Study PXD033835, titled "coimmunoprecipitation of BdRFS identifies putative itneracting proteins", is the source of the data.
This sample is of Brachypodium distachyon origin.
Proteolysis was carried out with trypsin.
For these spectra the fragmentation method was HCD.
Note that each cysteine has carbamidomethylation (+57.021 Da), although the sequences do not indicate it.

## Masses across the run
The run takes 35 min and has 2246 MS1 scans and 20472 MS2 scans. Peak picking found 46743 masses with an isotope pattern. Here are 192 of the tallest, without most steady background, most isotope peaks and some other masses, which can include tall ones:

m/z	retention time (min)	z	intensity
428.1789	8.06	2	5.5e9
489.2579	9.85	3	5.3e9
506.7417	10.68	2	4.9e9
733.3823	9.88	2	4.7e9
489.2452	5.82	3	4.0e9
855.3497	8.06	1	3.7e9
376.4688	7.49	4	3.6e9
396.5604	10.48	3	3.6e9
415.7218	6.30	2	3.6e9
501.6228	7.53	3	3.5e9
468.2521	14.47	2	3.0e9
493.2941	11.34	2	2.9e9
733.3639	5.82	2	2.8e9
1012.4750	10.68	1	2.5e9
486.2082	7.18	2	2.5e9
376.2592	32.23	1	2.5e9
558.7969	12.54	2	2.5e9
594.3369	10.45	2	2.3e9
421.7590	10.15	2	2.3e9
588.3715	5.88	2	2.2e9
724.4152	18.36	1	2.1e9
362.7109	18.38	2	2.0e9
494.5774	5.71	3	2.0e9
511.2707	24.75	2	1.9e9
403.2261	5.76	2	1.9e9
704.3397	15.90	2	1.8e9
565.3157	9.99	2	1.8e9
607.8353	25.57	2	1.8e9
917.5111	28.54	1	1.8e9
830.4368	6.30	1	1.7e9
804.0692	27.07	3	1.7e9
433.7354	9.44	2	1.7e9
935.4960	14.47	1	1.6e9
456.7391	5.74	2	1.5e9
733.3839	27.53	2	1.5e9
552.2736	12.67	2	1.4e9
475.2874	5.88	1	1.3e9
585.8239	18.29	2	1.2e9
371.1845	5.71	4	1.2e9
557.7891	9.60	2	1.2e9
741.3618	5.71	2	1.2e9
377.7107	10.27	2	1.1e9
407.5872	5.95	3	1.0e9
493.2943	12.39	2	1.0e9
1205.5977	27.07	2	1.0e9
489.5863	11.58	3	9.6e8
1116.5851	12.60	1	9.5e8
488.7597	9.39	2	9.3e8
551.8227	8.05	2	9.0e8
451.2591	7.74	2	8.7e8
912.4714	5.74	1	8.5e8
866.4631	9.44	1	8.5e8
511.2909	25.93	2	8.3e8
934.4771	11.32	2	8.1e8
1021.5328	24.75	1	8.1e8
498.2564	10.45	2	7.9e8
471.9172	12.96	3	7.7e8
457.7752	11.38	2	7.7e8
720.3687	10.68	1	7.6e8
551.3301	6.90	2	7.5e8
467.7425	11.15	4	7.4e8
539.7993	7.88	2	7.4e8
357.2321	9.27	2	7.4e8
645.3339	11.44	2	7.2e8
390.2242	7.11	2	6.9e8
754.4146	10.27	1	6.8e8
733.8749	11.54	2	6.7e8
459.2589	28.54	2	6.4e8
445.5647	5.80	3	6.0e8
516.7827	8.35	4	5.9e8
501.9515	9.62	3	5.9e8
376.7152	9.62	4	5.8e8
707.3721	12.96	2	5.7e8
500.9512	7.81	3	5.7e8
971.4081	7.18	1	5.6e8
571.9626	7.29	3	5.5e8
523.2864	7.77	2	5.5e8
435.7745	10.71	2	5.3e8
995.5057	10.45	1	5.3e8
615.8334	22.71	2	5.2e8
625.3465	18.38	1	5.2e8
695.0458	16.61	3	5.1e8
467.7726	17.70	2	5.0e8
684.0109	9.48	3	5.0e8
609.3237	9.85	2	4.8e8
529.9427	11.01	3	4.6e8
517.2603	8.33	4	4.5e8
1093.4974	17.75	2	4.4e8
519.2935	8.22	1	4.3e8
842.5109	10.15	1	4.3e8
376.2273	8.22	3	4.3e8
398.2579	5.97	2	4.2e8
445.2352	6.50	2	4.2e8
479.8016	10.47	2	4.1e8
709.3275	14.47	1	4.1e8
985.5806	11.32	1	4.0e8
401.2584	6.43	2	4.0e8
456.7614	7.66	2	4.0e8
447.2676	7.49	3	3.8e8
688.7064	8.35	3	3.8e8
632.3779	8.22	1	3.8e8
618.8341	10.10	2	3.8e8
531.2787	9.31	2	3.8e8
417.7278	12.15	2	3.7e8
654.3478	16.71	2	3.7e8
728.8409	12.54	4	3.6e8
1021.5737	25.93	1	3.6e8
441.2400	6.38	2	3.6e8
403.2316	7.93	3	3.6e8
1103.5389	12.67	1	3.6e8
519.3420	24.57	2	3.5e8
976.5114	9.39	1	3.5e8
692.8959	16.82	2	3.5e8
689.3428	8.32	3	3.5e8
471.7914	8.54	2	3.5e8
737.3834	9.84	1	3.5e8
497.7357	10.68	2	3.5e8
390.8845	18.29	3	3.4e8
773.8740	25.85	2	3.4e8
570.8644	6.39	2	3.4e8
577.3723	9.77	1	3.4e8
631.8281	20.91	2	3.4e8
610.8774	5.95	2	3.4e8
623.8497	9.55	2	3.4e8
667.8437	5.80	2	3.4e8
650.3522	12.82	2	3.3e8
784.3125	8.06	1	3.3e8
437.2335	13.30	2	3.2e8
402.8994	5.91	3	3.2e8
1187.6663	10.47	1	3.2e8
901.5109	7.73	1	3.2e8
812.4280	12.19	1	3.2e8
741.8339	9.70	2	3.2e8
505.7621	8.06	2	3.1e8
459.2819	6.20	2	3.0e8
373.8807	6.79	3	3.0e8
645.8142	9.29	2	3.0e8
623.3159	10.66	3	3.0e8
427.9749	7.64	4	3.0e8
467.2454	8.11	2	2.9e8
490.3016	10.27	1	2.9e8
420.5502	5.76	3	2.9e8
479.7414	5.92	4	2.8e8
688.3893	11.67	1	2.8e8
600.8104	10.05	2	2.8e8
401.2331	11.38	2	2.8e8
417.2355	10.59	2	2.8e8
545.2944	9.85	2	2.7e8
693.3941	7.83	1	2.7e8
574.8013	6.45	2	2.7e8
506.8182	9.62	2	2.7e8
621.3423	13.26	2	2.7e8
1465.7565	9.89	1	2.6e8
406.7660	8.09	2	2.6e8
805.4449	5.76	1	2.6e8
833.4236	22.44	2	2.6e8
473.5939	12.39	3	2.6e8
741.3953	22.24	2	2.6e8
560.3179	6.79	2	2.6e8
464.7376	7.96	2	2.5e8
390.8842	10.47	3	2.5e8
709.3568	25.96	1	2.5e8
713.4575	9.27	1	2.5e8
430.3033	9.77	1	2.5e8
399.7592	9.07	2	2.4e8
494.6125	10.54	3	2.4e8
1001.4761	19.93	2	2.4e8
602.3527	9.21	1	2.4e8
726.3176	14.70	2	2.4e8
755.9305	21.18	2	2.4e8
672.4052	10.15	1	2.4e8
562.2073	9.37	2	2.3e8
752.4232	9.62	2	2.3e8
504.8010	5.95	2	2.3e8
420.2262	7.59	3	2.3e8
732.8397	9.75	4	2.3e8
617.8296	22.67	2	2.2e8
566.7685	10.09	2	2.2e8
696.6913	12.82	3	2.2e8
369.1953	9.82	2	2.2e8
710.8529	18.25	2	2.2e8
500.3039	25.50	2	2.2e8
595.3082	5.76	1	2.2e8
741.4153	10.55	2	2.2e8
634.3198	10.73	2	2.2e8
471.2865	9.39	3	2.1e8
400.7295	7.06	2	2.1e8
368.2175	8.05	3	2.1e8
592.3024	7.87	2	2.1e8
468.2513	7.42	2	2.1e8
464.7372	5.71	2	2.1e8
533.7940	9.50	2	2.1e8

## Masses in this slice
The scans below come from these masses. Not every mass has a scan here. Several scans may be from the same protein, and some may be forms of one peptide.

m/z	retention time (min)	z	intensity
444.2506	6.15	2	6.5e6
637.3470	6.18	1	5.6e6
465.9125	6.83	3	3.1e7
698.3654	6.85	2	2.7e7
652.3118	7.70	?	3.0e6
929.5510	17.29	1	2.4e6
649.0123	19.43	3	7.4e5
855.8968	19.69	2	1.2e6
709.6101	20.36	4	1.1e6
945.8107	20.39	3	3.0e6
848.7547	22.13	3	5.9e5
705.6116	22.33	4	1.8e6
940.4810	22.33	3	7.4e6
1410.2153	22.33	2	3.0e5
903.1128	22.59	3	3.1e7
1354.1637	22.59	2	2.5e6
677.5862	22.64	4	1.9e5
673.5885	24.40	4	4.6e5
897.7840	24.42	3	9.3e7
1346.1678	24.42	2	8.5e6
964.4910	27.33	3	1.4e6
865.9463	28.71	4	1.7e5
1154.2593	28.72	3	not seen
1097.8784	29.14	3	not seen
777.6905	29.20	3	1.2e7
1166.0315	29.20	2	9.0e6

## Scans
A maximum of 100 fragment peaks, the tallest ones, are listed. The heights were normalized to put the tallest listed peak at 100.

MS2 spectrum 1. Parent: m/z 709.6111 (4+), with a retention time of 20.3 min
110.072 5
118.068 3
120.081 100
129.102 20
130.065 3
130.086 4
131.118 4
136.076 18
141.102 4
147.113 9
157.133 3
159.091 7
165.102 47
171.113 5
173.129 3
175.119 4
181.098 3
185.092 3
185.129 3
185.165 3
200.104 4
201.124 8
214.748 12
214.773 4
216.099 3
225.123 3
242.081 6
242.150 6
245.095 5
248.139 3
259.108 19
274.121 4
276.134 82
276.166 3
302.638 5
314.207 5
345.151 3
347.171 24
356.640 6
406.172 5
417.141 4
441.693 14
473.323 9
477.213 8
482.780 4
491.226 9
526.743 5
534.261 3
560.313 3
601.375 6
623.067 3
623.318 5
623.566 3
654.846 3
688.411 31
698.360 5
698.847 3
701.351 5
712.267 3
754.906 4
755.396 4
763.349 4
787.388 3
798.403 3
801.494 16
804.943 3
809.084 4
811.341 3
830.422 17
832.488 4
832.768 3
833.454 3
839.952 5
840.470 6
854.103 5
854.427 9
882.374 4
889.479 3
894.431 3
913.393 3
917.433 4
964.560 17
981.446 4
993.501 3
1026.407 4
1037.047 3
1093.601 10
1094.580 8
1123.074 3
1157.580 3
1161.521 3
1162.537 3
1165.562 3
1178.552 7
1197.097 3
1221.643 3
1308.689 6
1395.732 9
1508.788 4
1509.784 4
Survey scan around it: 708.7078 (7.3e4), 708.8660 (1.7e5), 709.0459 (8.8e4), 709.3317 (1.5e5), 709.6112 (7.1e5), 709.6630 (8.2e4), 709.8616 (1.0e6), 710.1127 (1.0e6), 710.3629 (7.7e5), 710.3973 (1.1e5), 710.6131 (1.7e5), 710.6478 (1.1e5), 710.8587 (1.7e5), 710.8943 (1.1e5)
Sequence: FQAPM(ox)GDGTHVAVLSSQEYISQGLRK [99%]
From: Ribulose bisphosphate carboxylase/oxygenase activase, chloroplastic (LOC100836073, I1IJ15)
Ions assigned:
120.081 → Imm-F
276.134 → b2+
688.411 → y6+
347.171 → b3+
129.102 → y1-H2O+
259.108 → b2-NH3+
136.076 → Imm-Y
964.560 → y8+
830.422 → y23+++
801.494 → y7+
1093.601 → y9+
1395.732 → y12+
473.323 → y4+
147.113 → y1+
1094.580 → y20++
201.124 → int LS
1308.689 → y11+
601.375 → y5+
854.103 → y24+++
171.113 → int VA
623.318 → y23++++ isotope
245.095 → int PM(ox)
839.952 → y15++
110.072 → Imm-H
698.360 → y12++
754.906 → y13++
1509.784 → y13+ isotope
417.141 → int PM(ox)GD
482.780 → y8++
1508.788 → y13+
130.086 → y1-NH3+
200.104 → int QA
889.479 → y16++
248.139 → a2+
1123.074 → y21++
173.129 → int LS-CO
623.566 → y23++++ 2nd isotope
560.313 → y15+++
623.067 → y23++++
216.099 → int SQ
1221.643 → y10+
654.846 → y11++
1037.047 → y19++

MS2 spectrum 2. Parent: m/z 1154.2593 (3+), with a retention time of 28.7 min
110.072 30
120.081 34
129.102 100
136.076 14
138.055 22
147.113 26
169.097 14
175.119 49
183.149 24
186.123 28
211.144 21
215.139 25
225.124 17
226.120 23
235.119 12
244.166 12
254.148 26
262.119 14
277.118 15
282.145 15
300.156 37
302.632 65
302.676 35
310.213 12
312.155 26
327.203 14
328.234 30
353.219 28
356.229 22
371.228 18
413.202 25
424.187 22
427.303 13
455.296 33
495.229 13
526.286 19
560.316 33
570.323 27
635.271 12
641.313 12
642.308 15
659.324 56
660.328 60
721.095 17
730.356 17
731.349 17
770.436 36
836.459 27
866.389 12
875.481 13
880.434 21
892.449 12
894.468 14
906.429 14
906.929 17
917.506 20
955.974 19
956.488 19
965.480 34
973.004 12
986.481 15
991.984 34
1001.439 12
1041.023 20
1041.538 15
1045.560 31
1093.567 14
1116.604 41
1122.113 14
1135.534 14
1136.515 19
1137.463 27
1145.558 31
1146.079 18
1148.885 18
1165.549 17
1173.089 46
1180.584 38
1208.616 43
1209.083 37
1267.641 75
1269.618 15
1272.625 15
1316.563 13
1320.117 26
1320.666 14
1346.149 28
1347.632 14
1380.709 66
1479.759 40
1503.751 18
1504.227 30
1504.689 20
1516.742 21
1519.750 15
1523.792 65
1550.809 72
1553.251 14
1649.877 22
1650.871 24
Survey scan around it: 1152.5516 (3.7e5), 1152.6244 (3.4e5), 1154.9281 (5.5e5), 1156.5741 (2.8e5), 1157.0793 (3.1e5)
Sequence: GKGIVDSLFQAPMGDGTHVAVLSSQEYISQGLR [99%]
From: Ribulose bisphosphate carboxylase/oxygenase activase, chloroplastic (LOC100836073, I1IJ15)
Ions assigned:
1267.641 → y11+
1550.809 → y14+
1380.709 → y12+
175.119 → y1+
1173.089 → y22++
1208.616 → y23++
1116.604 → b11+
1479.759 → y13+
1180.584 → y10+
770.436 → b8+
120.081 → Imm-F
455.296 → b5+
560.316 → y5+
1045.560 → b10+
110.072 → Imm-H
328.234 → a4+
186.123 → b2+
1346.149 → y25++
836.459 → y7+
570.323 → b6+
1650.871 → y15+ isotope
226.120 → b3-NH3+
356.229 → b4+
1649.877 → y15+
1516.742 → b15+
1041.023 → b21++
917.506 → b9+
955.974 → b19++
371.228 → int AVLS
1503.751 → y28++
906.929 → b18++ isotope
1272.625 → y24++
136.076 → Imm-Y
1553.251 → y29++
906.429 → b18++
169.097 → b2-NH3+
1093.567 → y9+
427.303 → a5+
973.004 → y18++

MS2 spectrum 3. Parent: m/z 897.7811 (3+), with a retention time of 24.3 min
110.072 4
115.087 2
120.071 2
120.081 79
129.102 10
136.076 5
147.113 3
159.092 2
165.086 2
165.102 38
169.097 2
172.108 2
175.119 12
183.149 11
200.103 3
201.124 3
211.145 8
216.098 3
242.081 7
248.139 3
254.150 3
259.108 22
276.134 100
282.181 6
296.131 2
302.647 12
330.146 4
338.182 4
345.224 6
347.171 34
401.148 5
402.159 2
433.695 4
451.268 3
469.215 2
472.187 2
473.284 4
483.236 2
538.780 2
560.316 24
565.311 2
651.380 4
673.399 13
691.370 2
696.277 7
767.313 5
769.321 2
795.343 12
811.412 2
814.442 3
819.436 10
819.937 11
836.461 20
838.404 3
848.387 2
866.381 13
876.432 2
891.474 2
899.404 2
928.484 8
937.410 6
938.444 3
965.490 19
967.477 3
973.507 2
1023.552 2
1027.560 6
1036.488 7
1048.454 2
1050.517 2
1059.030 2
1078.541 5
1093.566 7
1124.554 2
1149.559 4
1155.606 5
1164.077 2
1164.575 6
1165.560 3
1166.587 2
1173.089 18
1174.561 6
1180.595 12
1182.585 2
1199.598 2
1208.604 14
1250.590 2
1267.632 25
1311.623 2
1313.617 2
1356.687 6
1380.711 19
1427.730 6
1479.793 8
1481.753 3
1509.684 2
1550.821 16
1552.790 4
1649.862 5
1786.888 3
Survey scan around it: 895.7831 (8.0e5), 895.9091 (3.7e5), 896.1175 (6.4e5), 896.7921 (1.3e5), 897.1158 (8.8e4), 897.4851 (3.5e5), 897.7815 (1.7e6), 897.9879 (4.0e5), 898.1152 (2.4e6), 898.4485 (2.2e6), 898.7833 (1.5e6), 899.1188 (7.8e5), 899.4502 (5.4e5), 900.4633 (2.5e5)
Against scan 2, this peptide measures about 769.43 Da lighter. Recurring here: that scan's y7+, y9+, y10+, y11+, y12+, y14+, y22++ and y23++. Moved by the same mass: scan 2's b11+ to 347.171 (b3+ here).
Sequence: FQAPMGDGTHVAVLSSQEYISQGLR [99%]
From: Ribulose bisphosphate carboxylase/oxygenase activase, chloroplastic (LOC100836073, I1IJ15)
Ions assigned:
276.134 → b2+
120.081 → Imm-F
347.171 → b3+
1267.632 → y11+
560.316 → y5+
259.108 → b2-NH3+
836.461 → y7+
1380.711 → y12+
1173.089 → y22++
1550.821 → y14+
1208.604 → y23++
673.399 → y6+
1180.595 → y10+
175.119 → y1+
819.436 → y7-NH3+
1479.793 → y13+
1093.566 → y9+
345.224 → y3+
1164.575 → y22-NH3++
401.148 → int PMGD
136.076 → Imm-Y
473.284 → y4+
338.182 → int THV
330.146 → b3-NH3+
110.072 → Imm-H
200.103 → int QA
248.139 → a2+
216.098 → int SQ
201.124 → int LS
172.108 → int QA-CO
1164.077 → y22-H2O++
1124.554 → y21++
1059.030 → y20++
169.097 → int AP
1050.517 → y20-NH3++
1250.590 → y11-NH3+
1199.598 → y23-H2O++
1311.623 → b13+

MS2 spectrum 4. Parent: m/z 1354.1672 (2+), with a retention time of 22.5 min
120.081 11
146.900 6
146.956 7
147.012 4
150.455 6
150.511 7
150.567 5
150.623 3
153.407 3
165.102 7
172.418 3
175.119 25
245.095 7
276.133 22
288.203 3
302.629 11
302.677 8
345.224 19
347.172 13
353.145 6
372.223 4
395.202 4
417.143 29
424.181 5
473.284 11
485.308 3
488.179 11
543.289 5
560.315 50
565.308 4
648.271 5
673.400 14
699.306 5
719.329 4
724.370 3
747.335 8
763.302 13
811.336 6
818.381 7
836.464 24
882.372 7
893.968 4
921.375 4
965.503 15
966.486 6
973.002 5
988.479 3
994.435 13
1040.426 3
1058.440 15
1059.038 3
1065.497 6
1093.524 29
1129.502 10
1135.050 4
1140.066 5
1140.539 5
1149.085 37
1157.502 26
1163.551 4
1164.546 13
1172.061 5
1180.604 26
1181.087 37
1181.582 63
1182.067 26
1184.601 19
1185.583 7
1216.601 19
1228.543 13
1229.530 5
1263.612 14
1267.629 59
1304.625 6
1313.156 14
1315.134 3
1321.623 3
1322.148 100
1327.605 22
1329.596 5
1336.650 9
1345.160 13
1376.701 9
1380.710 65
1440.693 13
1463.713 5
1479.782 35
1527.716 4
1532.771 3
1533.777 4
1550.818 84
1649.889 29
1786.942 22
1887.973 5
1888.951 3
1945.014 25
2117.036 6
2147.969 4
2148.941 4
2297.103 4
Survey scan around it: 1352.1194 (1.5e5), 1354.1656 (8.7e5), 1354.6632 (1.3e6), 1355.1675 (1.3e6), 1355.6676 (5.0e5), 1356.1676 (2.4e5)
Compared with scan 3, the neutral mass is about 16.00 Da heavier. Recurring here: scan 3's y6+, y7+, y10+, y11+, y12+, y13+, y14+ and y20++. Shifted by that mass, divided by the ion's charge: that scan's b13+ to 1327.605, y22++ to 1181.087, y23++ to 1216.601.
Sequence: FQAPM(ox)GDGTHVAVLSSQEYISQGLR [99%]
From: Ribulose bisphosphate carboxylase/oxygenase activase, chloroplastic (LOC100836073, I1IJ15)
Ions assigned:
1550.818 → y14+
1380.710 → y12+
1181.582 → y22++ isotope
1267.629 → y11+
560.315 → y5+
1181.087 → y22++
1149.085 → y22-CH4SO++
1479.782 → y13+
1649.889 → y15+
417.143 → int PM(ox)GD
1182.067 → b22++
1157.502 → b11+
1180.604 → y10+
175.119 → y1+
1945.014 → y18+
836.464 → y7+
1786.942 → y16+
276.133 → b2+
1327.605 → b13+
1216.601 → y23++
345.224 → y3+
1184.601 → y23-CH4SO++
965.503 → y8+
1058.440 → b10+
673.400 → y6+
1263.612 → b13-CH4SO+
1228.543 → b12+
1345.160 → prec-H2O++
1164.546 → b12-CH4SO+
1440.693 → b14+
994.435 → b10-CH4SO+
763.302 → b7+
347.172 → b3+
120.081 → Imm-F
473.284 → y4+
1129.502 → a11+
1376.701 → b14-CH4SO+
245.095 → int PM(ox)
1065.497 → b20-H2O++
2117.036 → y20+
1887.973 → y17+
699.306 → b7-CH4SO+
1172.061 → y22-H2O++
543.289 → y5-NH3+
973.002 → y18++
648.271 → b6+
893.968 → y16++
921.375 → b9+
1533.777 → y14-NH3+
1527.716 → b15+
395.202 → int GTHV
288.203 → y2+
1040.426 → b10-H2O+
1059.038 → y20++

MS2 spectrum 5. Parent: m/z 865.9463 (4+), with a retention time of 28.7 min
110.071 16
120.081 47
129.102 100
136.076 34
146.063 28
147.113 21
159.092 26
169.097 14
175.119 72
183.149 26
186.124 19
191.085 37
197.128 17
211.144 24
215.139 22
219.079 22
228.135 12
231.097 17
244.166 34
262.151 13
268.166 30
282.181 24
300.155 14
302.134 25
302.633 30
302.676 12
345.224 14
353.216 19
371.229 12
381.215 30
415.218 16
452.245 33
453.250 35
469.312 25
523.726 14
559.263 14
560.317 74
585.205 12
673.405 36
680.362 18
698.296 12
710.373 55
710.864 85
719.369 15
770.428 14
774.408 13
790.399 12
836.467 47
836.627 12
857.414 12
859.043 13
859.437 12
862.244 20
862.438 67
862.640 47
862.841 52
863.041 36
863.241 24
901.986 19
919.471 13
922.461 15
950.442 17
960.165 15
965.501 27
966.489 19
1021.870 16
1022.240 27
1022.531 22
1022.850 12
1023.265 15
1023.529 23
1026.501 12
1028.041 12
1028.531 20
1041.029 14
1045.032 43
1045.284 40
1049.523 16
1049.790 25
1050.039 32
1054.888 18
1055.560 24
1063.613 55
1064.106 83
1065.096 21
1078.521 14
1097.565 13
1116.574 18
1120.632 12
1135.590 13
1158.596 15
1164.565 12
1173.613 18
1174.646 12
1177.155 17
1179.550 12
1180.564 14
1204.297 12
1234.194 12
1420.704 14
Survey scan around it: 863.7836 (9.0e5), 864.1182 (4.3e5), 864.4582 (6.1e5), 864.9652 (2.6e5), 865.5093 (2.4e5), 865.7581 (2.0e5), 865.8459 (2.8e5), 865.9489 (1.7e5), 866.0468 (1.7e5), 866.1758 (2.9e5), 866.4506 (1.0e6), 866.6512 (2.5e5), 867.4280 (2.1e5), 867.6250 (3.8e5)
The same neutral mass as scan 2, at another charge and at about the same time. Recurring here: that scan's b2+, b8+, b21++, y1+, y5+ and y7+.
Sequence: GKGIVDSLFQAPMGDGTHVAVLSSQEYISQGLR [90%]
From: Ribulose bisphosphate carboxylase/oxygenase activase, chloroplastic (LOC100836073, I1IJ15)
Ions assigned:
560.317 → y5+
175.119 → y1+
836.467 → y7+
120.081 → Imm-F
673.405 → y6+
136.076 → Imm-Y
1050.039 → y20-H2O++
965.501 → y8+
302.134 → int VDS
1028.531 → b10-NH3+
186.124 → b2+
415.218 → int IVDS
110.071 → Imm-H
770.428 → b8+
1041.029 → b21++
345.224 → y3+
169.097 → b2-NH3+
1097.565 → b22++
371.229 → int AVLS
1164.565 → y22-NH3++

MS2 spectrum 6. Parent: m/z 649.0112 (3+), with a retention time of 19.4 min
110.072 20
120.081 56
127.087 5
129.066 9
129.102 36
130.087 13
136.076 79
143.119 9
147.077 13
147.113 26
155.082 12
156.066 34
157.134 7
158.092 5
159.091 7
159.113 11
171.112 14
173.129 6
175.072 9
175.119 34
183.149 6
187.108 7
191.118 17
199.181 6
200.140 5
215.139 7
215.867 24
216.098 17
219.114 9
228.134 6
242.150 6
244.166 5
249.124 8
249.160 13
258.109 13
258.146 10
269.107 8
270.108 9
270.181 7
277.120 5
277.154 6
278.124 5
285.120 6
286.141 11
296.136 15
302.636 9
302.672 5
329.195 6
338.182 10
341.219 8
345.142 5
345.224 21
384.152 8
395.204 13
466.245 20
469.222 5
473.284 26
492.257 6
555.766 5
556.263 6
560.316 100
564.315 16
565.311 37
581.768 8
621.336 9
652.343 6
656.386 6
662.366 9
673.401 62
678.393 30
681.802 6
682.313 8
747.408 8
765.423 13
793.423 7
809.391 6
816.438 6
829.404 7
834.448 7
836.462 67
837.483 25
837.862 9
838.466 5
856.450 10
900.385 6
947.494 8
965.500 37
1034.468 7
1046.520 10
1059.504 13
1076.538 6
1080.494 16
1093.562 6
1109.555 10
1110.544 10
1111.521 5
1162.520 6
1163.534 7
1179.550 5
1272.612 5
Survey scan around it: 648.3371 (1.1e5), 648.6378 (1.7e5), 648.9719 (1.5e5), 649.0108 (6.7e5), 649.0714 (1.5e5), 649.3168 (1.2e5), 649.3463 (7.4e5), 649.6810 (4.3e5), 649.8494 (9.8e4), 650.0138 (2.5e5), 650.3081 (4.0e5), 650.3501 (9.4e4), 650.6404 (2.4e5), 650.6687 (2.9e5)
Against scan 3, the neutral mass is about 746.31 Da lighter. Recurring here: that scan's y1+, y3+, y4+, y5+, y6+, y7+ and y9+. Moved by the same mass: that scan's b13+ to 565.311 (b6+ here).
Sequence: GTHVAVLSSQEYISQGLR [99%]
From: Ribulose bisphosphate carboxylase/oxygenase activase, chloroplastic (LOC100836073, I1IJ15)
Ions assigned:
560.316 → y5+
136.076 → Imm-Y
836.462 → y7+
673.401 → y6+
565.311 → b6+
965.500 → y8+
175.119 → y1+
678.393 → b7+
473.284 → y4+
345.224 → y3+
110.072 → Imm-H
466.245 → b5+
216.098 → int SQ
296.136 → b3+
171.112 → int VA
258.109 → int QE
147.077 → int SS-CO
765.423 → b8+
249.160 → int YI-CO
395.204 → b4+
1109.555 → b11+
338.182 → int THV
143.119 → int VA-CO
175.072 → int SS
747.408 → b8-H2O+
947.494 → y8-H2O+
829.404 → b16++
834.448 → b9-H2O+
270.181 → int VAV
1093.562 → y9+
277.154 → int YI
1076.538 → y9-NH3+
816.438 → y15-H2O++
158.092 → y1-NH3+
278.124 → b3-H2O+
1272.612 → b12+
345.142 → int SQE

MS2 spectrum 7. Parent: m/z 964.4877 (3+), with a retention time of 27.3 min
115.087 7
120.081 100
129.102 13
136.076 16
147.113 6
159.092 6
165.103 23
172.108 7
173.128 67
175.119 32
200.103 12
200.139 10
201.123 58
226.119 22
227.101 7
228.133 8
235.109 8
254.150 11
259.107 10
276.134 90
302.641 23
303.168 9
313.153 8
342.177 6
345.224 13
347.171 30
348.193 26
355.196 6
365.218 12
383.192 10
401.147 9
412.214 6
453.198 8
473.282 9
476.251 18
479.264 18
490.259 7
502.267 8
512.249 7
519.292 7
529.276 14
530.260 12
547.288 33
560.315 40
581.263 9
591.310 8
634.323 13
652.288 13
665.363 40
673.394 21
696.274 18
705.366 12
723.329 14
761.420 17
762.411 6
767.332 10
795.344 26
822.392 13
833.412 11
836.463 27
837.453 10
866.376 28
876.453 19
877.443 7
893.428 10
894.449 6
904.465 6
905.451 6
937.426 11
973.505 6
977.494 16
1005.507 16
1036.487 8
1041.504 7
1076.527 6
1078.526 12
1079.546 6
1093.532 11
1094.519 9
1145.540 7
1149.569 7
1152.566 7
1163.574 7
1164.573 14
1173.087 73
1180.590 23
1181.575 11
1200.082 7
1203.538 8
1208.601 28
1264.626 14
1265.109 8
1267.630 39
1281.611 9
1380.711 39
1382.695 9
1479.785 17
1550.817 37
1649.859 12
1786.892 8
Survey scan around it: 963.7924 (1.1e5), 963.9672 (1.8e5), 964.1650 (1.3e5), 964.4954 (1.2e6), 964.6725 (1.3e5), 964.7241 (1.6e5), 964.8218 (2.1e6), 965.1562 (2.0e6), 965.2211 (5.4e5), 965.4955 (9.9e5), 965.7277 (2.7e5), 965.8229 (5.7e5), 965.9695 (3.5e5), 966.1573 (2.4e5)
Against scan 3, this peptide measures about 200.12 Da heavier. Recurring here: that scan's y7+, y10+, y11+, y12+, y13+, y14+, y22++ and y23++. Shifted by that mass: scan 3's b2+ to 476.251 (b4+ here), b3+ to 547.288 (b5+ here).
Sequence: SLFQAPMGDGTHVAVLSSQEYISQGLR [99%]
From: Ribulose bisphosphate carboxylase/oxygenase activase, chloroplastic (LOC100836073, I1IJ15)
Ions assigned:
120.081 → Imm-F
276.134 → int FQ
1173.087 → y22++
173.128 → a2+
201.123 → b2+
560.315 → y5+
1267.630 → y11+
1380.711 → y12+
1550.817 → y14+
547.288 → b5+
175.119 → y1+
347.171 → int FQA
1208.601 → y23++
836.463 → y7+
348.193 → b3+
1180.590 → y10+
673.394 → y6+
476.251 → b4+
1479.785 → y13+
136.076 → Imm-Y
529.276 → b5-H2O+
1164.573 → y22-NH3++
345.224 → y3+
634.323 → y11++
530.260 → b5-NH3+
200.103 → int QA
473.282 → y4+
401.147 → int PMGD
1265.109 → b24-H2O++
1200.082 → y23-NH3++
172.108 → int QA-CO
519.292 → a5+
1163.574 → y10-NH3+
1076.527 → y9-NH3+

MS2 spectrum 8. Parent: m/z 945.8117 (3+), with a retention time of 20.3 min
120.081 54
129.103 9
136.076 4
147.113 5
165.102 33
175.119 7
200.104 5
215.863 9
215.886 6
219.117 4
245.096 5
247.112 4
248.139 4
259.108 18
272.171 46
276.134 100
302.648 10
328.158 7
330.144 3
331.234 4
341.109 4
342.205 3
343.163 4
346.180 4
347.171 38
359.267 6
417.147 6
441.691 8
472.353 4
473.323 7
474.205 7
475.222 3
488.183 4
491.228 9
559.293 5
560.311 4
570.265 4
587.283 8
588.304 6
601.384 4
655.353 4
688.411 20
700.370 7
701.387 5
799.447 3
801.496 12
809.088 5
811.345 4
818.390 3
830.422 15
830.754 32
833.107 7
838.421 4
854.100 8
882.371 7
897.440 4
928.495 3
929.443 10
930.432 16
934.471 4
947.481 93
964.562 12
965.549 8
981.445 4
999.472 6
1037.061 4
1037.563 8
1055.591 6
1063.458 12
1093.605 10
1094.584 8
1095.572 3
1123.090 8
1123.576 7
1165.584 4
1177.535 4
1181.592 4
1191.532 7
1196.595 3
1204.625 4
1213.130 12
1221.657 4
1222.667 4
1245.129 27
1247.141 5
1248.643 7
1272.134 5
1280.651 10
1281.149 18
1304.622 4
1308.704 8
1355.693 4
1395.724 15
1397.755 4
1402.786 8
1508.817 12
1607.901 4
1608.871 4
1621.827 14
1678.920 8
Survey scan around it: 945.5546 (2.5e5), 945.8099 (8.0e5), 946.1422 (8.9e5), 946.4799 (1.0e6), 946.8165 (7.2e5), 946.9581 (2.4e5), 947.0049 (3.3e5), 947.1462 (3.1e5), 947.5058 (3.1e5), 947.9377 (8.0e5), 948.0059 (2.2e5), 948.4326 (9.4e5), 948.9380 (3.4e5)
Same neutral mass as scan 1, at another charge and at about the same time. Recurring here: that scan's y11+, y12+, y13+, y19++, y20++, y21++, y23+++ and y24+++.
Sequence: FQAPM(ox)GDGTHVAVLSSQEYISQGLRK [99%]
From: Ribulose bisphosphate carboxylase/oxygenase activase, chloroplastic (LOC100836073, I1IJ15)
Ions assigned:
276.134 → b2+
120.081 → Imm-F
347.171 → b3+
830.754 → y23+++ isotope
1245.129 → y23++
688.411 → y6+
259.108 → b2-NH3+
1281.149 → y24++ isotope
1395.724 → y12+
830.422 → y23+++
1213.130 → y23-CH4SO++
1508.817 → y13+
964.562 → y8+
801.496 → y7+
1093.605 → y9+
1280.651 → y24++
129.103 → y1-H2O+
1678.920 → y15+
1094.584 → y20++
1037.563 → y19++ isotope
1308.704 → y11+
1123.090 → y21++
854.100 → y24+++
1248.643 → y24-CH4SO++
473.323 → y4+
417.147 → int PM(ox)GD
147.113 → y1+
1272.134 → y24-NH3++
1222.667 → y10+ isotope
1204.625 → y10-NH3+
1221.657 → y10+
601.384 → y5+
1037.061 → y19++
1607.901 → y14+
248.139 → a2+
136.076 → Imm-Y
330.144 → b3-NH3+
1196.595 → y22++

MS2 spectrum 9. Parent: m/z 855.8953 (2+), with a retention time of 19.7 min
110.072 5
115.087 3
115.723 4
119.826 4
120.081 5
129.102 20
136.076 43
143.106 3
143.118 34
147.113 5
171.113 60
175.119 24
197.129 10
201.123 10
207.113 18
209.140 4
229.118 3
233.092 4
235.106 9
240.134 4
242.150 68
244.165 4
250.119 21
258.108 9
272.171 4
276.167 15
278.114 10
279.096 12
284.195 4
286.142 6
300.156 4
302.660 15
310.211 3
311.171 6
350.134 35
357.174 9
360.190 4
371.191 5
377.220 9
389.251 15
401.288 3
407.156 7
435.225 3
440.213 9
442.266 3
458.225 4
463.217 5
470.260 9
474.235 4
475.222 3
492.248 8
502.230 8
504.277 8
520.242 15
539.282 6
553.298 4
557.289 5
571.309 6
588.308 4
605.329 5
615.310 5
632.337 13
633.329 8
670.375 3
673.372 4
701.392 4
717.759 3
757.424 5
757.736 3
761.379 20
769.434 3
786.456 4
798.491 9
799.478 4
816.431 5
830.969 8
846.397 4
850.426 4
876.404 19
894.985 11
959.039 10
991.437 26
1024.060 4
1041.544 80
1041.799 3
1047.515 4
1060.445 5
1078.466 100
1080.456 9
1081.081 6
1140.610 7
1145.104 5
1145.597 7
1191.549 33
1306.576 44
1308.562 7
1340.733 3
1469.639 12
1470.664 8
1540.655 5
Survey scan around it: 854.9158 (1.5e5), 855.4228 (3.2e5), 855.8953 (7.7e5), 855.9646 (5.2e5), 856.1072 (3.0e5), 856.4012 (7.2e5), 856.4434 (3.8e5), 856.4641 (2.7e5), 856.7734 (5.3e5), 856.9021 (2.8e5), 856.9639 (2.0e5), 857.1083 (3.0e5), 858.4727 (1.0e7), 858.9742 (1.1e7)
Sequence: GLAYDISDDQ(deam)QDITR [98%]
From: Ribulose bisphosphate carboxylase/oxygenase activase, chloroplastic (LOC100836073, I1IJ15)
Ions assigned:
1078.466 → y9+
242.150 → b3+
171.113 → b2+
1306.576 → y11+
136.076 → Imm-Y
350.134 → int AYD
143.118 → a2+
1191.549 → y10+
991.437 → y8+
175.119 → y1+
761.379 → y6+
876.404 → y7+
207.113 → int AY-CO
389.251 → y3+
520.242 → b5+
276.167 → y2+
632.337 → y5+
279.096 → int YD
1469.639 → y12+
201.123 → int IS
357.174 → int QDI
258.108 → int Q(deam)Q
235.106 → int AY
502.230 → b5-H2O+
504.277 → y4+
633.329 → b6+
492.248 → a5+
1060.445 → y9-H2O+
615.310 → b6-H2O+
605.329 → a6+
463.217 → int LAYD
458.225 → int QDIT
229.118 → int DI

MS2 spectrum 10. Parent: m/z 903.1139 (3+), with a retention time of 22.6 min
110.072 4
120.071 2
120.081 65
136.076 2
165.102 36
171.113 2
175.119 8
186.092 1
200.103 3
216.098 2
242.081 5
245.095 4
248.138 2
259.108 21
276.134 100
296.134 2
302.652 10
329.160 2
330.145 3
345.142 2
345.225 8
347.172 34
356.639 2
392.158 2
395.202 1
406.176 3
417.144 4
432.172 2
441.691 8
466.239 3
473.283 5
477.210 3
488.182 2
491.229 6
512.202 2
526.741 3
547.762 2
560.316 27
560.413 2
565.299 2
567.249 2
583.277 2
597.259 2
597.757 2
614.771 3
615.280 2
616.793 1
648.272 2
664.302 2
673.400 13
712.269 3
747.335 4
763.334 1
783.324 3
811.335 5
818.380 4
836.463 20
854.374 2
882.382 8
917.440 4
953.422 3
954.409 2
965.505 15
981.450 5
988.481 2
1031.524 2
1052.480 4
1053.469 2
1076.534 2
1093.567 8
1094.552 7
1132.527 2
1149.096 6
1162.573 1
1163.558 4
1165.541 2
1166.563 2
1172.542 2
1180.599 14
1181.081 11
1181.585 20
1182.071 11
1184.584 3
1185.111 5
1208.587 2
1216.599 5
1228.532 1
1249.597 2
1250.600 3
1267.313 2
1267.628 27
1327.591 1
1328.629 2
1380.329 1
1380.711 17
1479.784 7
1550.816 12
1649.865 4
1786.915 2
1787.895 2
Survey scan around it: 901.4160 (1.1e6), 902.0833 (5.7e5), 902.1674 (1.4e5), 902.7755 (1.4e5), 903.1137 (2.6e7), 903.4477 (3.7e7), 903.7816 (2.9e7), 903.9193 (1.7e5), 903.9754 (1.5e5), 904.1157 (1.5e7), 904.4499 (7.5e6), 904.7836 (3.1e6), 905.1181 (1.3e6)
Same neutral mass as scan 4, in a different charge state and at about the same time. The peaks in common include that scan's y8+, y10+, y11+, y12+, y13+, y14+, y22++ and y23++.
Sequence: FQAPM(ox)GDGTHVAVLSSQEYISQGLR [99%]
From: Ribulose bisphosphate carboxylase/oxygenase activase, chloroplastic (LOC100836073, I1IJ15)
Ions assigned:
276.134 → b2+
120.081 → Imm-F
347.172 → b3+
1267.628 → y11+
560.316 → y5+
259.108 → b2-NH3+
836.463 → y7+
1181.585 → y22++ isotope
1380.711 → y12+
965.505 → y8+
1180.599 → y10+
673.400 → y6+
1550.816 → y14+
1181.081 → y22++
1093.567 → y9+
175.119 → y1+
345.225 → y3+
1479.784 → y13+
1216.599 → y23++
473.283 → y4+
417.144 → int PM(ox)GD
1163.558 → y10-NH3+
110.072 → Imm-H
245.095 → int PM(ox)
614.771 → b12++
330.145 → b3-NH3+
200.103 → int QA
1250.600 → y11-NH3+
1076.534 → y9-NH3+
248.138 → a2+
216.098 → int SQ
432.172 → int SSQE
136.076 → Imm-Y
664.302 → b13++
296.134 → int GTH
329.160 → b3-H2O+
345.142 → int SQE
171.113 → int VA
1228.532 → b12+
395.202 → int GTHV
1162.573 → y10-H2O+

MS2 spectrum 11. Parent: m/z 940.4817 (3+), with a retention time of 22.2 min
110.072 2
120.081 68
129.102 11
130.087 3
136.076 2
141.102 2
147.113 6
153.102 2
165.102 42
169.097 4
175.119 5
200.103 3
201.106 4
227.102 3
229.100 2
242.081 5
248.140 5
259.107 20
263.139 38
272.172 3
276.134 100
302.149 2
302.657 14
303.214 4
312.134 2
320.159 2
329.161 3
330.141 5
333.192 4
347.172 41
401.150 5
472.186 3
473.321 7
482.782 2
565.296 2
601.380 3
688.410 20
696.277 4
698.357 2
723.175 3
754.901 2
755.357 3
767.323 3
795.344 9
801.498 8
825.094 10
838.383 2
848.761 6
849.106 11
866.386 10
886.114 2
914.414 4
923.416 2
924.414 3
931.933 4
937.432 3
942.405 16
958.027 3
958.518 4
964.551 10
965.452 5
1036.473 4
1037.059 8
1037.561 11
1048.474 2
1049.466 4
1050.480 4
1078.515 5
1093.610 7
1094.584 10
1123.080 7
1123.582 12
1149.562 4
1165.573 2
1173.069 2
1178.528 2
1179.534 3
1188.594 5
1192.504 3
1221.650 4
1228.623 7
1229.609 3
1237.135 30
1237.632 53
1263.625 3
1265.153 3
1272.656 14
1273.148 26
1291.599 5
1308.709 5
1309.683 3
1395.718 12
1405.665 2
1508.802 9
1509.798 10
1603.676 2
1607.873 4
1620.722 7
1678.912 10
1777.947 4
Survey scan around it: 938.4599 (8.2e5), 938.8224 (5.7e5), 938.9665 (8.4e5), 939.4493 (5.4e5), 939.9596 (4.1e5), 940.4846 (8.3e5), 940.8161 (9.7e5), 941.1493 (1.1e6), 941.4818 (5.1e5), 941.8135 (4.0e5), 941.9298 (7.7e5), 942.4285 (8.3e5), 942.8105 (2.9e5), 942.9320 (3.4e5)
Relative to scan 8, the neutral mass is about 15.99 Da lighter. The peaks in common include that scan's y11+, y12+, y13+, y14+, y15+, y19++, y20++ and y21++. Moved by the same mass, divided by the ion's charge: that scan's y22++ to 1188.594, y23++ to 1237.135, y23+++ to 825.094, y24++ to 1272.656, y24+++ to 848.761.
Sequence: FQAPMGDGTHVAVLSSQEYISQGLRK [99%]
From: Ribulose bisphosphate carboxylase/oxygenase activase, chloroplastic (LOC100836073, I1IJ15)
Ions assigned:
276.134 → b2+
120.081 → Imm-F
1237.632 → y23++ isotope
347.172 → b3+
1237.135 → y23++
1273.148 → y24++ isotope
259.107 → b2-NH3+
688.410 → y6+
1272.656 → y24++
1123.582 → y21++ isotope
1395.718 → y12+
1037.561 → y19++ isotope
129.102 → y1-H2O+
825.094 → y23+++
964.551 → y8+
1678.912 → y15+
1509.798 → y13+ isotope
1094.584 → y20++
1508.802 → y13+
801.498 → y7+
1037.059 → y19++
1123.080 → y21++
1228.623 → y23-NH3++
473.321 → y4+
1093.610 → y9+
147.113 → y1+
848.761 → y24+++
330.141 → b3-NH3+
1308.709 → y11+
401.150 → int PMGD
1188.594 → y22++
248.140 → a2+
1607.873 → y14+
1777.947 → y16+
169.097 → int AP
1221.650 → y10+
303.214 → y2+
201.106 → int PM-CO
329.161 → b3-H2O+
958.027 → y17++
130.087 → y1-NH3+
601.380 → y5+
200.103 → int QA
1263.625 → y24-H2O++
754.901 → y13++
136.076 → Imm-Y
110.072 → Imm-H
141.102 → int AP-CO
482.782 → y8++
698.357 → y12++
229.100 → int PM

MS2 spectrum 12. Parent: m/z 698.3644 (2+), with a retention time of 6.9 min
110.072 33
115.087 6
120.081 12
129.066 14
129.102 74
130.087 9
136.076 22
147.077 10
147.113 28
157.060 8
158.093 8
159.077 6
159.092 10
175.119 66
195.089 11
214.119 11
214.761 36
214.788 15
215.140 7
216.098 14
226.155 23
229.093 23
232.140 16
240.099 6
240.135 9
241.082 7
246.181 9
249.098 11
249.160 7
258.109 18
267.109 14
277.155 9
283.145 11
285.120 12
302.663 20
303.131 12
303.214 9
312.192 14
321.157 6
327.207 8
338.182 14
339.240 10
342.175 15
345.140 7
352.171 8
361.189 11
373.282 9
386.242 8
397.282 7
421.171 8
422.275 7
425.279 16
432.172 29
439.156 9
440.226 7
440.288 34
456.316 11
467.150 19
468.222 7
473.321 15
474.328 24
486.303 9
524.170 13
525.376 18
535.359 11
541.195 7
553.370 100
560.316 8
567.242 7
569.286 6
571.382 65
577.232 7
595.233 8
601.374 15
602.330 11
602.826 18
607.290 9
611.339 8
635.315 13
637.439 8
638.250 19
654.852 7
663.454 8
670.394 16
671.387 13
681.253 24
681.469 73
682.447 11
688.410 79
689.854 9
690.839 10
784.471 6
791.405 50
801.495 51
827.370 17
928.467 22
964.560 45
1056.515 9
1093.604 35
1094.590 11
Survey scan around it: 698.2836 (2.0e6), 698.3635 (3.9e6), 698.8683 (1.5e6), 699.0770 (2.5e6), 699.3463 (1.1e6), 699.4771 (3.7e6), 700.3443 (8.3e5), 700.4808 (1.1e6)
Compared with scan 11, the neutral mass is about 1423.71 Da lighter. Shared peaks include that scan's y1+, y2+, y4+, y5+, y6+, y7+, y8+ and y9+.
Sequence: SSQEYISQGLRK [99%]
From: Ribulose bisphosphate carboxylase/oxygenase activase, chloroplastic (LOC100836073, I1IJ15)
Ions assigned:
688.410 → y6+
129.102 → y1-H2O+
801.495 → y7+
964.560 → y8+
1093.604 → y9+
432.172 → b4+
147.113 → y1+
136.076 → Imm-Y
602.826 → y10-NH3++
670.394 → y6-H2O+
473.321 → y4+
601.374 → y5+
671.387 → y6-NH3+
303.131 → b3+
285.120 → b3-H2O+
602.330 → y10-H2O++
147.077 → a2+
303.214 → y2+
689.854 → prec-NH3++
130.087 → y1-NH3+
595.233 → b5+
421.171 → int QEY
157.060 → b2-H2O+
611.339 → y10++
654.852 → y11++
577.232 → b5-H2O+
345.140 → int SQE
567.242 → a5+
784.471 → y7-NH3+

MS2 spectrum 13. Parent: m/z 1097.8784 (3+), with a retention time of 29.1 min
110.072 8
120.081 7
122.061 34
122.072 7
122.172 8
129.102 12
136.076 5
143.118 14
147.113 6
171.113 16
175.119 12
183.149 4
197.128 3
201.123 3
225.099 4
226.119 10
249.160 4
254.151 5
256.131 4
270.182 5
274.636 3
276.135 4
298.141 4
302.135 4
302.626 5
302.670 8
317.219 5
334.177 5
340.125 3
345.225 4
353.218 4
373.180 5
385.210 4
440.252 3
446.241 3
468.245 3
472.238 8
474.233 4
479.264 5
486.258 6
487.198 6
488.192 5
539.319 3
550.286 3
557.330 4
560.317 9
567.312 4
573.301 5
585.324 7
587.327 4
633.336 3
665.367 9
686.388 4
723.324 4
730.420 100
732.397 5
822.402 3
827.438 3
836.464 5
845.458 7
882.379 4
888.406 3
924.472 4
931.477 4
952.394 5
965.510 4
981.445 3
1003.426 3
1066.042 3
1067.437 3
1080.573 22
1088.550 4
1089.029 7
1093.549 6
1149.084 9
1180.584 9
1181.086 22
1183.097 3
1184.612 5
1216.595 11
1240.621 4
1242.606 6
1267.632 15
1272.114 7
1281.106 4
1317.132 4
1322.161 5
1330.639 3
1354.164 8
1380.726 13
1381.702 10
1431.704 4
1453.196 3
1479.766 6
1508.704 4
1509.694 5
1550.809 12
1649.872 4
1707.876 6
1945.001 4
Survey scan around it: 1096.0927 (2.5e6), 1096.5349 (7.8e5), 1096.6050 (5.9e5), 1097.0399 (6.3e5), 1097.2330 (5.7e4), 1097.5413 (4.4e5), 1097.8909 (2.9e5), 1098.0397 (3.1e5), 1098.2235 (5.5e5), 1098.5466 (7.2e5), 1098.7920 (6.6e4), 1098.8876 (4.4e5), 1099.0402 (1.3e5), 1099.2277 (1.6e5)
Against scan 10, this peptide measures about 584.29 Da heavier. The peaks in common include that scan's y9+, y10+, y11+, y12+, y13+, y14+, y22++ and y23++. Moved by the same mass: that scan's b3+ to 931.477 (b9+ here).
Sequence: GIVDSLFQAPM(ox)GDGTHVAVLSSQEYISQGLR [90%]
From: Ribulose bisphosphate carboxylase/oxygenase activase, chloroplastic (LOC100836073, I1IJ15)
Ions assigned:
1181.086 → y22++
171.113 → b2+
1267.632 → y11+
143.118 → a2+
1380.726 → y12+
1550.809 → y14+
175.119 → y1+
1216.595 → y23++
1149.084 → y22-CH4SO++
1180.584 → y10+
560.317 → y5+
472.238 → b5+
1354.164 → y25++
110.072 → Imm-H
1272.114 → y24-NH3++
120.081 → Imm-F
585.324 → b6+
1093.549 → y9+
1479.766 → y13+
1322.161 → y25-CH4SO++
732.397 → b7+
270.182 → b3+
136.076 → Imm-Y
836.464 → y7+
302.135 → int VDS
1945.001 → y18+
385.210 → b4+
1649.872 → y15+
931.477 → b9+
345.225 → y3+
557.330 → a6+
965.510 → y8+
567.312 → b6-H2O+

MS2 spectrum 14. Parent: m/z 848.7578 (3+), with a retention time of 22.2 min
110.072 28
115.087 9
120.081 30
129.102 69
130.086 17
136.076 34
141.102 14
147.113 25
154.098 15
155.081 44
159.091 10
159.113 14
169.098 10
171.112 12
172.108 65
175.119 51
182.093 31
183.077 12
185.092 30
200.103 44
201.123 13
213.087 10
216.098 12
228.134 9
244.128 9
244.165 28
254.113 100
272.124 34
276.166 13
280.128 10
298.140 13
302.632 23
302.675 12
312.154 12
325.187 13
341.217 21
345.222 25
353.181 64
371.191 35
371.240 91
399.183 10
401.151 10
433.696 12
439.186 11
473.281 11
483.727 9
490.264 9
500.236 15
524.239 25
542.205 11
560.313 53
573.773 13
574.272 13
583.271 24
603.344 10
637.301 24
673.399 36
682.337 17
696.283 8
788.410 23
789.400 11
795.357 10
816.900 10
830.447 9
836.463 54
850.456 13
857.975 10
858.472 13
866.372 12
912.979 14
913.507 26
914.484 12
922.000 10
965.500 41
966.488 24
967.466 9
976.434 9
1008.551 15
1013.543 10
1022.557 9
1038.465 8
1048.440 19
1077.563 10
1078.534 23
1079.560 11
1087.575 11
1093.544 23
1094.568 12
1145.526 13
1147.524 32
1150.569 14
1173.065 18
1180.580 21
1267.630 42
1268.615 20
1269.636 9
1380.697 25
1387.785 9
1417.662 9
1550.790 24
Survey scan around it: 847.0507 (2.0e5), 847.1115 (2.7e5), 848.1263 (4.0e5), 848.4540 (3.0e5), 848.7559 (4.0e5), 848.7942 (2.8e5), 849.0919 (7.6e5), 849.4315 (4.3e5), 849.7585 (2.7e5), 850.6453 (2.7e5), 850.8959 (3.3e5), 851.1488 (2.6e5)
Against scan 3, this peptide measures about 147.07 Da lighter. Recurring here: that scan's y6+, y7+, y9+, y10+, y11+, y12+, y14+ and y22++. Shifted by that mass: that scan's b3+ to 200.103 (b2+ here).
Sequence: QAPMGDGTHVAVLSSQEYISQGLR [99%]
From: Ribulose bisphosphate carboxylase/oxygenase activase, chloroplastic (LOC100836073, I1IJ15)
Ions assigned:
172.108 → a2+
836.463 → y7+
560.313 → y5+
175.119 → y1+
200.103 → b2+
1267.630 → y11+
965.500 → y8+
673.399 → y6+
136.076 → Imm-Y
1147.524 → b12-NH3+
182.093 → b2-H2O+
110.072 → Imm-H
1380.697 → y12+
524.239 → b11-H2O++
345.222 → y3+
1550.790 → y14+
1093.544 → y9+
1180.580 → y10+
1048.440 → b11-NH3+
1173.065 → y22++
682.337 → y12-NH3++
574.272 → b12-NH3++
573.773 → b12-H2O++
183.077 → b2-NH3+
439.186 → b9-H2O++
473.281 → y4+
280.128 → b3-NH3+
976.434 → b10-H2O+

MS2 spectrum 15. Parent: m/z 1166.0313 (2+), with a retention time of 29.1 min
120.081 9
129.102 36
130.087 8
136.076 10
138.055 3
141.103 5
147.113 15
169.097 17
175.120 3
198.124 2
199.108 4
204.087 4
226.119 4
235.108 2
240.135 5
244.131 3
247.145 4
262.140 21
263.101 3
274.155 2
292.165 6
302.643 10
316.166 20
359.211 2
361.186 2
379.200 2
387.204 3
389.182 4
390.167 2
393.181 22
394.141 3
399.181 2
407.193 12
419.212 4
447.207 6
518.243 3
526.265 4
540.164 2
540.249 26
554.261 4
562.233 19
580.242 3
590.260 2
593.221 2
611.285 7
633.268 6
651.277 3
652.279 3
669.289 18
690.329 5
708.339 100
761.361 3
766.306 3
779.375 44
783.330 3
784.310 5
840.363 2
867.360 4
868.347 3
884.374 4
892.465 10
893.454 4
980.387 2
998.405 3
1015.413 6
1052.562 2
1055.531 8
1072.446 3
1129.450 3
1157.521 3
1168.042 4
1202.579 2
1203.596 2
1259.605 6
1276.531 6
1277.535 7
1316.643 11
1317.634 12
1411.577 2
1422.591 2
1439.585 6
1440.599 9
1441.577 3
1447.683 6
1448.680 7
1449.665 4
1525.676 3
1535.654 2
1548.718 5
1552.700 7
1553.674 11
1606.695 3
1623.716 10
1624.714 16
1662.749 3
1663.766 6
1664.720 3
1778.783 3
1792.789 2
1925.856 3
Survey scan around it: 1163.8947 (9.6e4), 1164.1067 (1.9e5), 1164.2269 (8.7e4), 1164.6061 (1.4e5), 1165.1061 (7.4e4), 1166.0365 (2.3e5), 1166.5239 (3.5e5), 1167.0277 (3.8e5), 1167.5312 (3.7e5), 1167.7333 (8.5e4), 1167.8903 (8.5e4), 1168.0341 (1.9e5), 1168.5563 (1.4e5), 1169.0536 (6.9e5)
Sequence: KYDFDNTMGGFYIAPAFMDK [99%]
From: Ribulose bisphosphate carboxylase/oxygenase activase, chloroplastic (LOC100836073, I1IJ15)
Ions assigned:
708.339 → y6+
779.375 → y7+
129.102 → y1-H2O+
540.249 → y4+
393.181 → y3+
262.140 → y2+
316.166 → int PAF
562.233 → int PAFMD
669.289 → b5+
169.097 → int AP
1624.714 → b14+ isotope
147.113 → y1+
407.193 → b3+
1316.643 → y12+
136.076 → Imm-Y
1623.716 → b14+
892.465 → y8+
120.081 → Imm-F
1440.599 → b12+ isotope
130.087 → y1-NH3+
1055.531 → y9+
1552.700 → b13+
1448.680 → y13+ isotope
611.285 → y5+
1277.535 → b11+ isotope
1276.531 → b11+
1447.683 → y13+
1439.585 → b12+
292.165 → b2+
1663.766 → y15+ isotope
447.207 → int PAFM
1015.413 → b8+
1259.605 → y11+
1548.718 → y14+
240.135 → int APA
690.329 → y6-H2O+
141.103 → int AP-CO
554.261 → b4+
867.360 → b7-NH3+
526.265 → a4+
389.182 → b3-H2O+
884.374 → b7+
783.330 → b6+
766.306 → b6-NH3+
1662.749 → y15+
387.204 → int APAF
1157.521 → prec-NH3++
1129.450 → b10+
651.277 → b5-H2O+
394.141 → int FMD
998.405 → b8-NH3+
1606.695 → b14-NH3+
244.131 → y2-H2O+
1072.446 → b9+
761.361 → y7-H2O+
263.101 → int DF
1422.591 → b12-NH3+
1535.654 → b13-NH3+
1202.579 → y10+
379.200 → a3+
235.108 → int DF-CO
390.167 → b3-NH3+
274.155 → b2-H2O+

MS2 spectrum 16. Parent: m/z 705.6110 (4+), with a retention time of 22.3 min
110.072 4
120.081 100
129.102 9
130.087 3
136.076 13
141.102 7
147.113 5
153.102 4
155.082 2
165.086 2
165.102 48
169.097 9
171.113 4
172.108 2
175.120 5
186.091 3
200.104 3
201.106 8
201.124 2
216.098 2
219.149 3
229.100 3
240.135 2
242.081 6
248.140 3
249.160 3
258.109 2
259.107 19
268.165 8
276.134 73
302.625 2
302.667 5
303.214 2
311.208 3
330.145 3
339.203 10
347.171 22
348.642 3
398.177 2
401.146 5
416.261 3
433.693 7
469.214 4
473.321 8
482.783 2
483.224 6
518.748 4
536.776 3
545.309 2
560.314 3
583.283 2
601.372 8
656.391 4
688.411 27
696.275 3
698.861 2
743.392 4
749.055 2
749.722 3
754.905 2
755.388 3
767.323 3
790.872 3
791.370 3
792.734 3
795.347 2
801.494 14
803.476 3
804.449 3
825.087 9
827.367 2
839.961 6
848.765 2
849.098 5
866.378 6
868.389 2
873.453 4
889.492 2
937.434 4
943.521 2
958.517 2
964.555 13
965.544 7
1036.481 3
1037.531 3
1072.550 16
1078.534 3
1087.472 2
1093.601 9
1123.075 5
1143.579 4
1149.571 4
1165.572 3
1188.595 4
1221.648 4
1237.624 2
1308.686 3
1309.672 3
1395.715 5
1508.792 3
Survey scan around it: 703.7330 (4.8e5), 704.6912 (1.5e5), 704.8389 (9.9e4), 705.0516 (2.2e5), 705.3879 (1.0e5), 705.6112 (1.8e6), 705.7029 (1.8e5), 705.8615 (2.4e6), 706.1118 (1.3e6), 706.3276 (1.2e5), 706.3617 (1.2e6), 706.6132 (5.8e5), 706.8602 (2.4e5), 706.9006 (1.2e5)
The same neutral mass as scan 11, at another charge and at about the same time. Shared peaks include scan 11's y11+, y12+, y13+, y13++, y21++, y22++, y23+++ and y24+++.
Sequence: FQAPMGDGTHVAVLSSQEYISQGLRK [99%]
From: Ribulose bisphosphate carboxylase/oxygenase activase, chloroplastic (LOC100836073, I1IJ15)
Ions assigned:
120.081 → Imm-F
276.134 → b2+
688.411 → y6+
347.171 → b3+
259.107 → b2-NH3+
801.494 → y7+
964.555 → y8+
136.076 → Imm-Y
825.087 → y23+++
169.097 → int AP
129.102 → y1-H2O+
1093.601 → y9+
473.321 → y4+
201.106 → int PM-CO
601.372 → y5+
141.102 → int AP-CO
839.961 → y15++
401.146 → int PMGD
1395.715 → y12+
147.113 → y1+
1123.075 → y21++
849.098 → y24+++ isotope
1221.648 → y10+
1188.595 → y22++
110.072 → Imm-H
171.113 → int VA
791.370 → b16-NH3++
248.140 → a2+
229.100 → int PM
790.872 → b16-H2O++
1508.792 → y13+
130.087 → y1-NH3+
200.104 → int QA
330.145 → b3-NH3+
804.449 → y14++
1308.686 → y11+
560.314 → y15+++
792.734 → y22+++
303.214 → y2+
848.765 → y24+++
754.905 → y13++
749.055 → y21+++
889.492 → y16++
172.108 → int QA-CO
258.109 → int QE
482.783 → y8++
201.124 → int LS
216.098 → int SQ

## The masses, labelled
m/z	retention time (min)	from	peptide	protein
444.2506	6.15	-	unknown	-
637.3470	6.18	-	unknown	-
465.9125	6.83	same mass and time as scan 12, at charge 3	SSQEYISQGLRK	Ribulose bisphosphate carboxylase/oxygenase activase, chloroplastic (I1IJ15)
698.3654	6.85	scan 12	SSQEYISQGLRK	Ribulose bisphosphate carboxylase/oxygenase activase, chloroplastic (I1IJ15)
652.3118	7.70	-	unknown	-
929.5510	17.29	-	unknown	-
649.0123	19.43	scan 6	GTHVAVLSSQEYISQGLR	Ribulose bisphosphate carboxylase/oxygenase activase, chloroplastic (I1IJ15)
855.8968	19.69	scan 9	GLAYDISDDQ(deam)QDITR	Ribulose bisphosphate carboxylase/oxygenase activase, chloroplastic (I1IJ15)
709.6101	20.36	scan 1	FQAPM(ox)GDGTHVAVLSSQEYISQGLRK	Ribulose bisphosphate carboxylase/oxygenase activase, chloroplastic (I1IJ15)
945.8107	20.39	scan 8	FQAPM(ox)GDGTHVAVLSSQEYISQGLRK	Ribulose bisphosphate carboxylase/oxygenase activase, chloroplastic (I1IJ15)
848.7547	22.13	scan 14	QAPMGDGTHVAVLSSQEYISQGLR	Ribulose bisphosphate carboxylase/oxygenase activase, chloroplastic (I1IJ15)
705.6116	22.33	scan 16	FQAPMGDGTHVAVLSSQEYISQGLRK	Ribulose bisphosphate carboxylase/oxygenase activase, chloroplastic (I1IJ15)
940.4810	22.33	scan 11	FQAPMGDGTHVAVLSSQEYISQGLRK	Ribulose bisphosphate carboxylase/oxygenase activase, chloroplastic (I1IJ15)
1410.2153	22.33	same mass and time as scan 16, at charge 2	FQAPMGDGTHVAVLSSQEYISQGLRK	Ribulose bisphosphate carboxylase/oxygenase activase, chloroplastic (I1IJ15)
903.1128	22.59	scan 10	FQAPM(ox)GDGTHVAVLSSQEYISQGLR	Ribulose bisphosphate carboxylase/oxygenase activase, chloroplastic (I1IJ15)
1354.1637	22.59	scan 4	FQAPM(ox)GDGTHVAVLSSQEYISQGLR	Ribulose bisphosphate carboxylase/oxygenase activase, chloroplastic (I1IJ15)
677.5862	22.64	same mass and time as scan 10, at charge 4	FQAPM(ox)GDGTHVAVLSSQEYISQGLR	Ribulose bisphosphate carboxylase/oxygenase activase, chloroplastic (I1IJ15)
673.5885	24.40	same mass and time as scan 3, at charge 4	FQAPMGDGTHVAVLSSQEYISQGLR	Ribulose bisphosphate carboxylase/oxygenase activase, chloroplastic (I1IJ15)
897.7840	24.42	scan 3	FQAPMGDGTHVAVLSSQEYISQGLR	Ribulose bisphosphate carboxylase/oxygenase activase, chloroplastic (I1IJ15)
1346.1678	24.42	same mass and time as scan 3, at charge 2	FQAPMGDGTHVAVLSSQEYISQGLR	Ribulose bisphosphate carboxylase/oxygenase activase, chloroplastic (I1IJ15)
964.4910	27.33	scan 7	SLFQAPMGDGTHVAVLSSQEYISQGLR	Ribulose bisphosphate carboxylase/oxygenase activase, chloroplastic (I1IJ15)
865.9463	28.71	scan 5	GKGIVDSLFQAPMGDGTHVAVLSSQEYISQGLR	Ribulose bisphosphate carboxylase/oxygenase activase, chloroplastic (I1IJ15)
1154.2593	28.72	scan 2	GKGIVDSLFQAPMGDGTHVAVLSSQEYISQGLR	Ribulose bisphosphate carboxylase/oxygenase activase, chloroplastic (I1IJ15)
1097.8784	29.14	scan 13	GIVDSLFQAPM(ox)GDGTHVAVLSSQEYISQGLR	Ribulose bisphosphate carboxylase/oxygenase activase, chloroplastic (I1IJ15)
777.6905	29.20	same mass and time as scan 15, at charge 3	KYDFDNTMGGFYIAPAFMDK	Ribulose bisphosphate carboxylase/oxygenase activase, chloroplastic (I1IJ15)
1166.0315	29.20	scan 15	KYDFDNTMGGFYIAPAFMDK	Ribulose bisphosphate carboxylase/oxygenase activase, chloroplastic (I1IJ15)

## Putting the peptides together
- Scans 1, 2, 3, 4, 5, 6, 7, 8, 9, 10, 11, 12, 13, 14, 15 and 16: 10 peptides of Ribulose bisphosphate carboxylase/oxygenase activase, chloroplastic (LOC100836073, I1IJ15). These scans cover residues 64-131 of its 465 residues.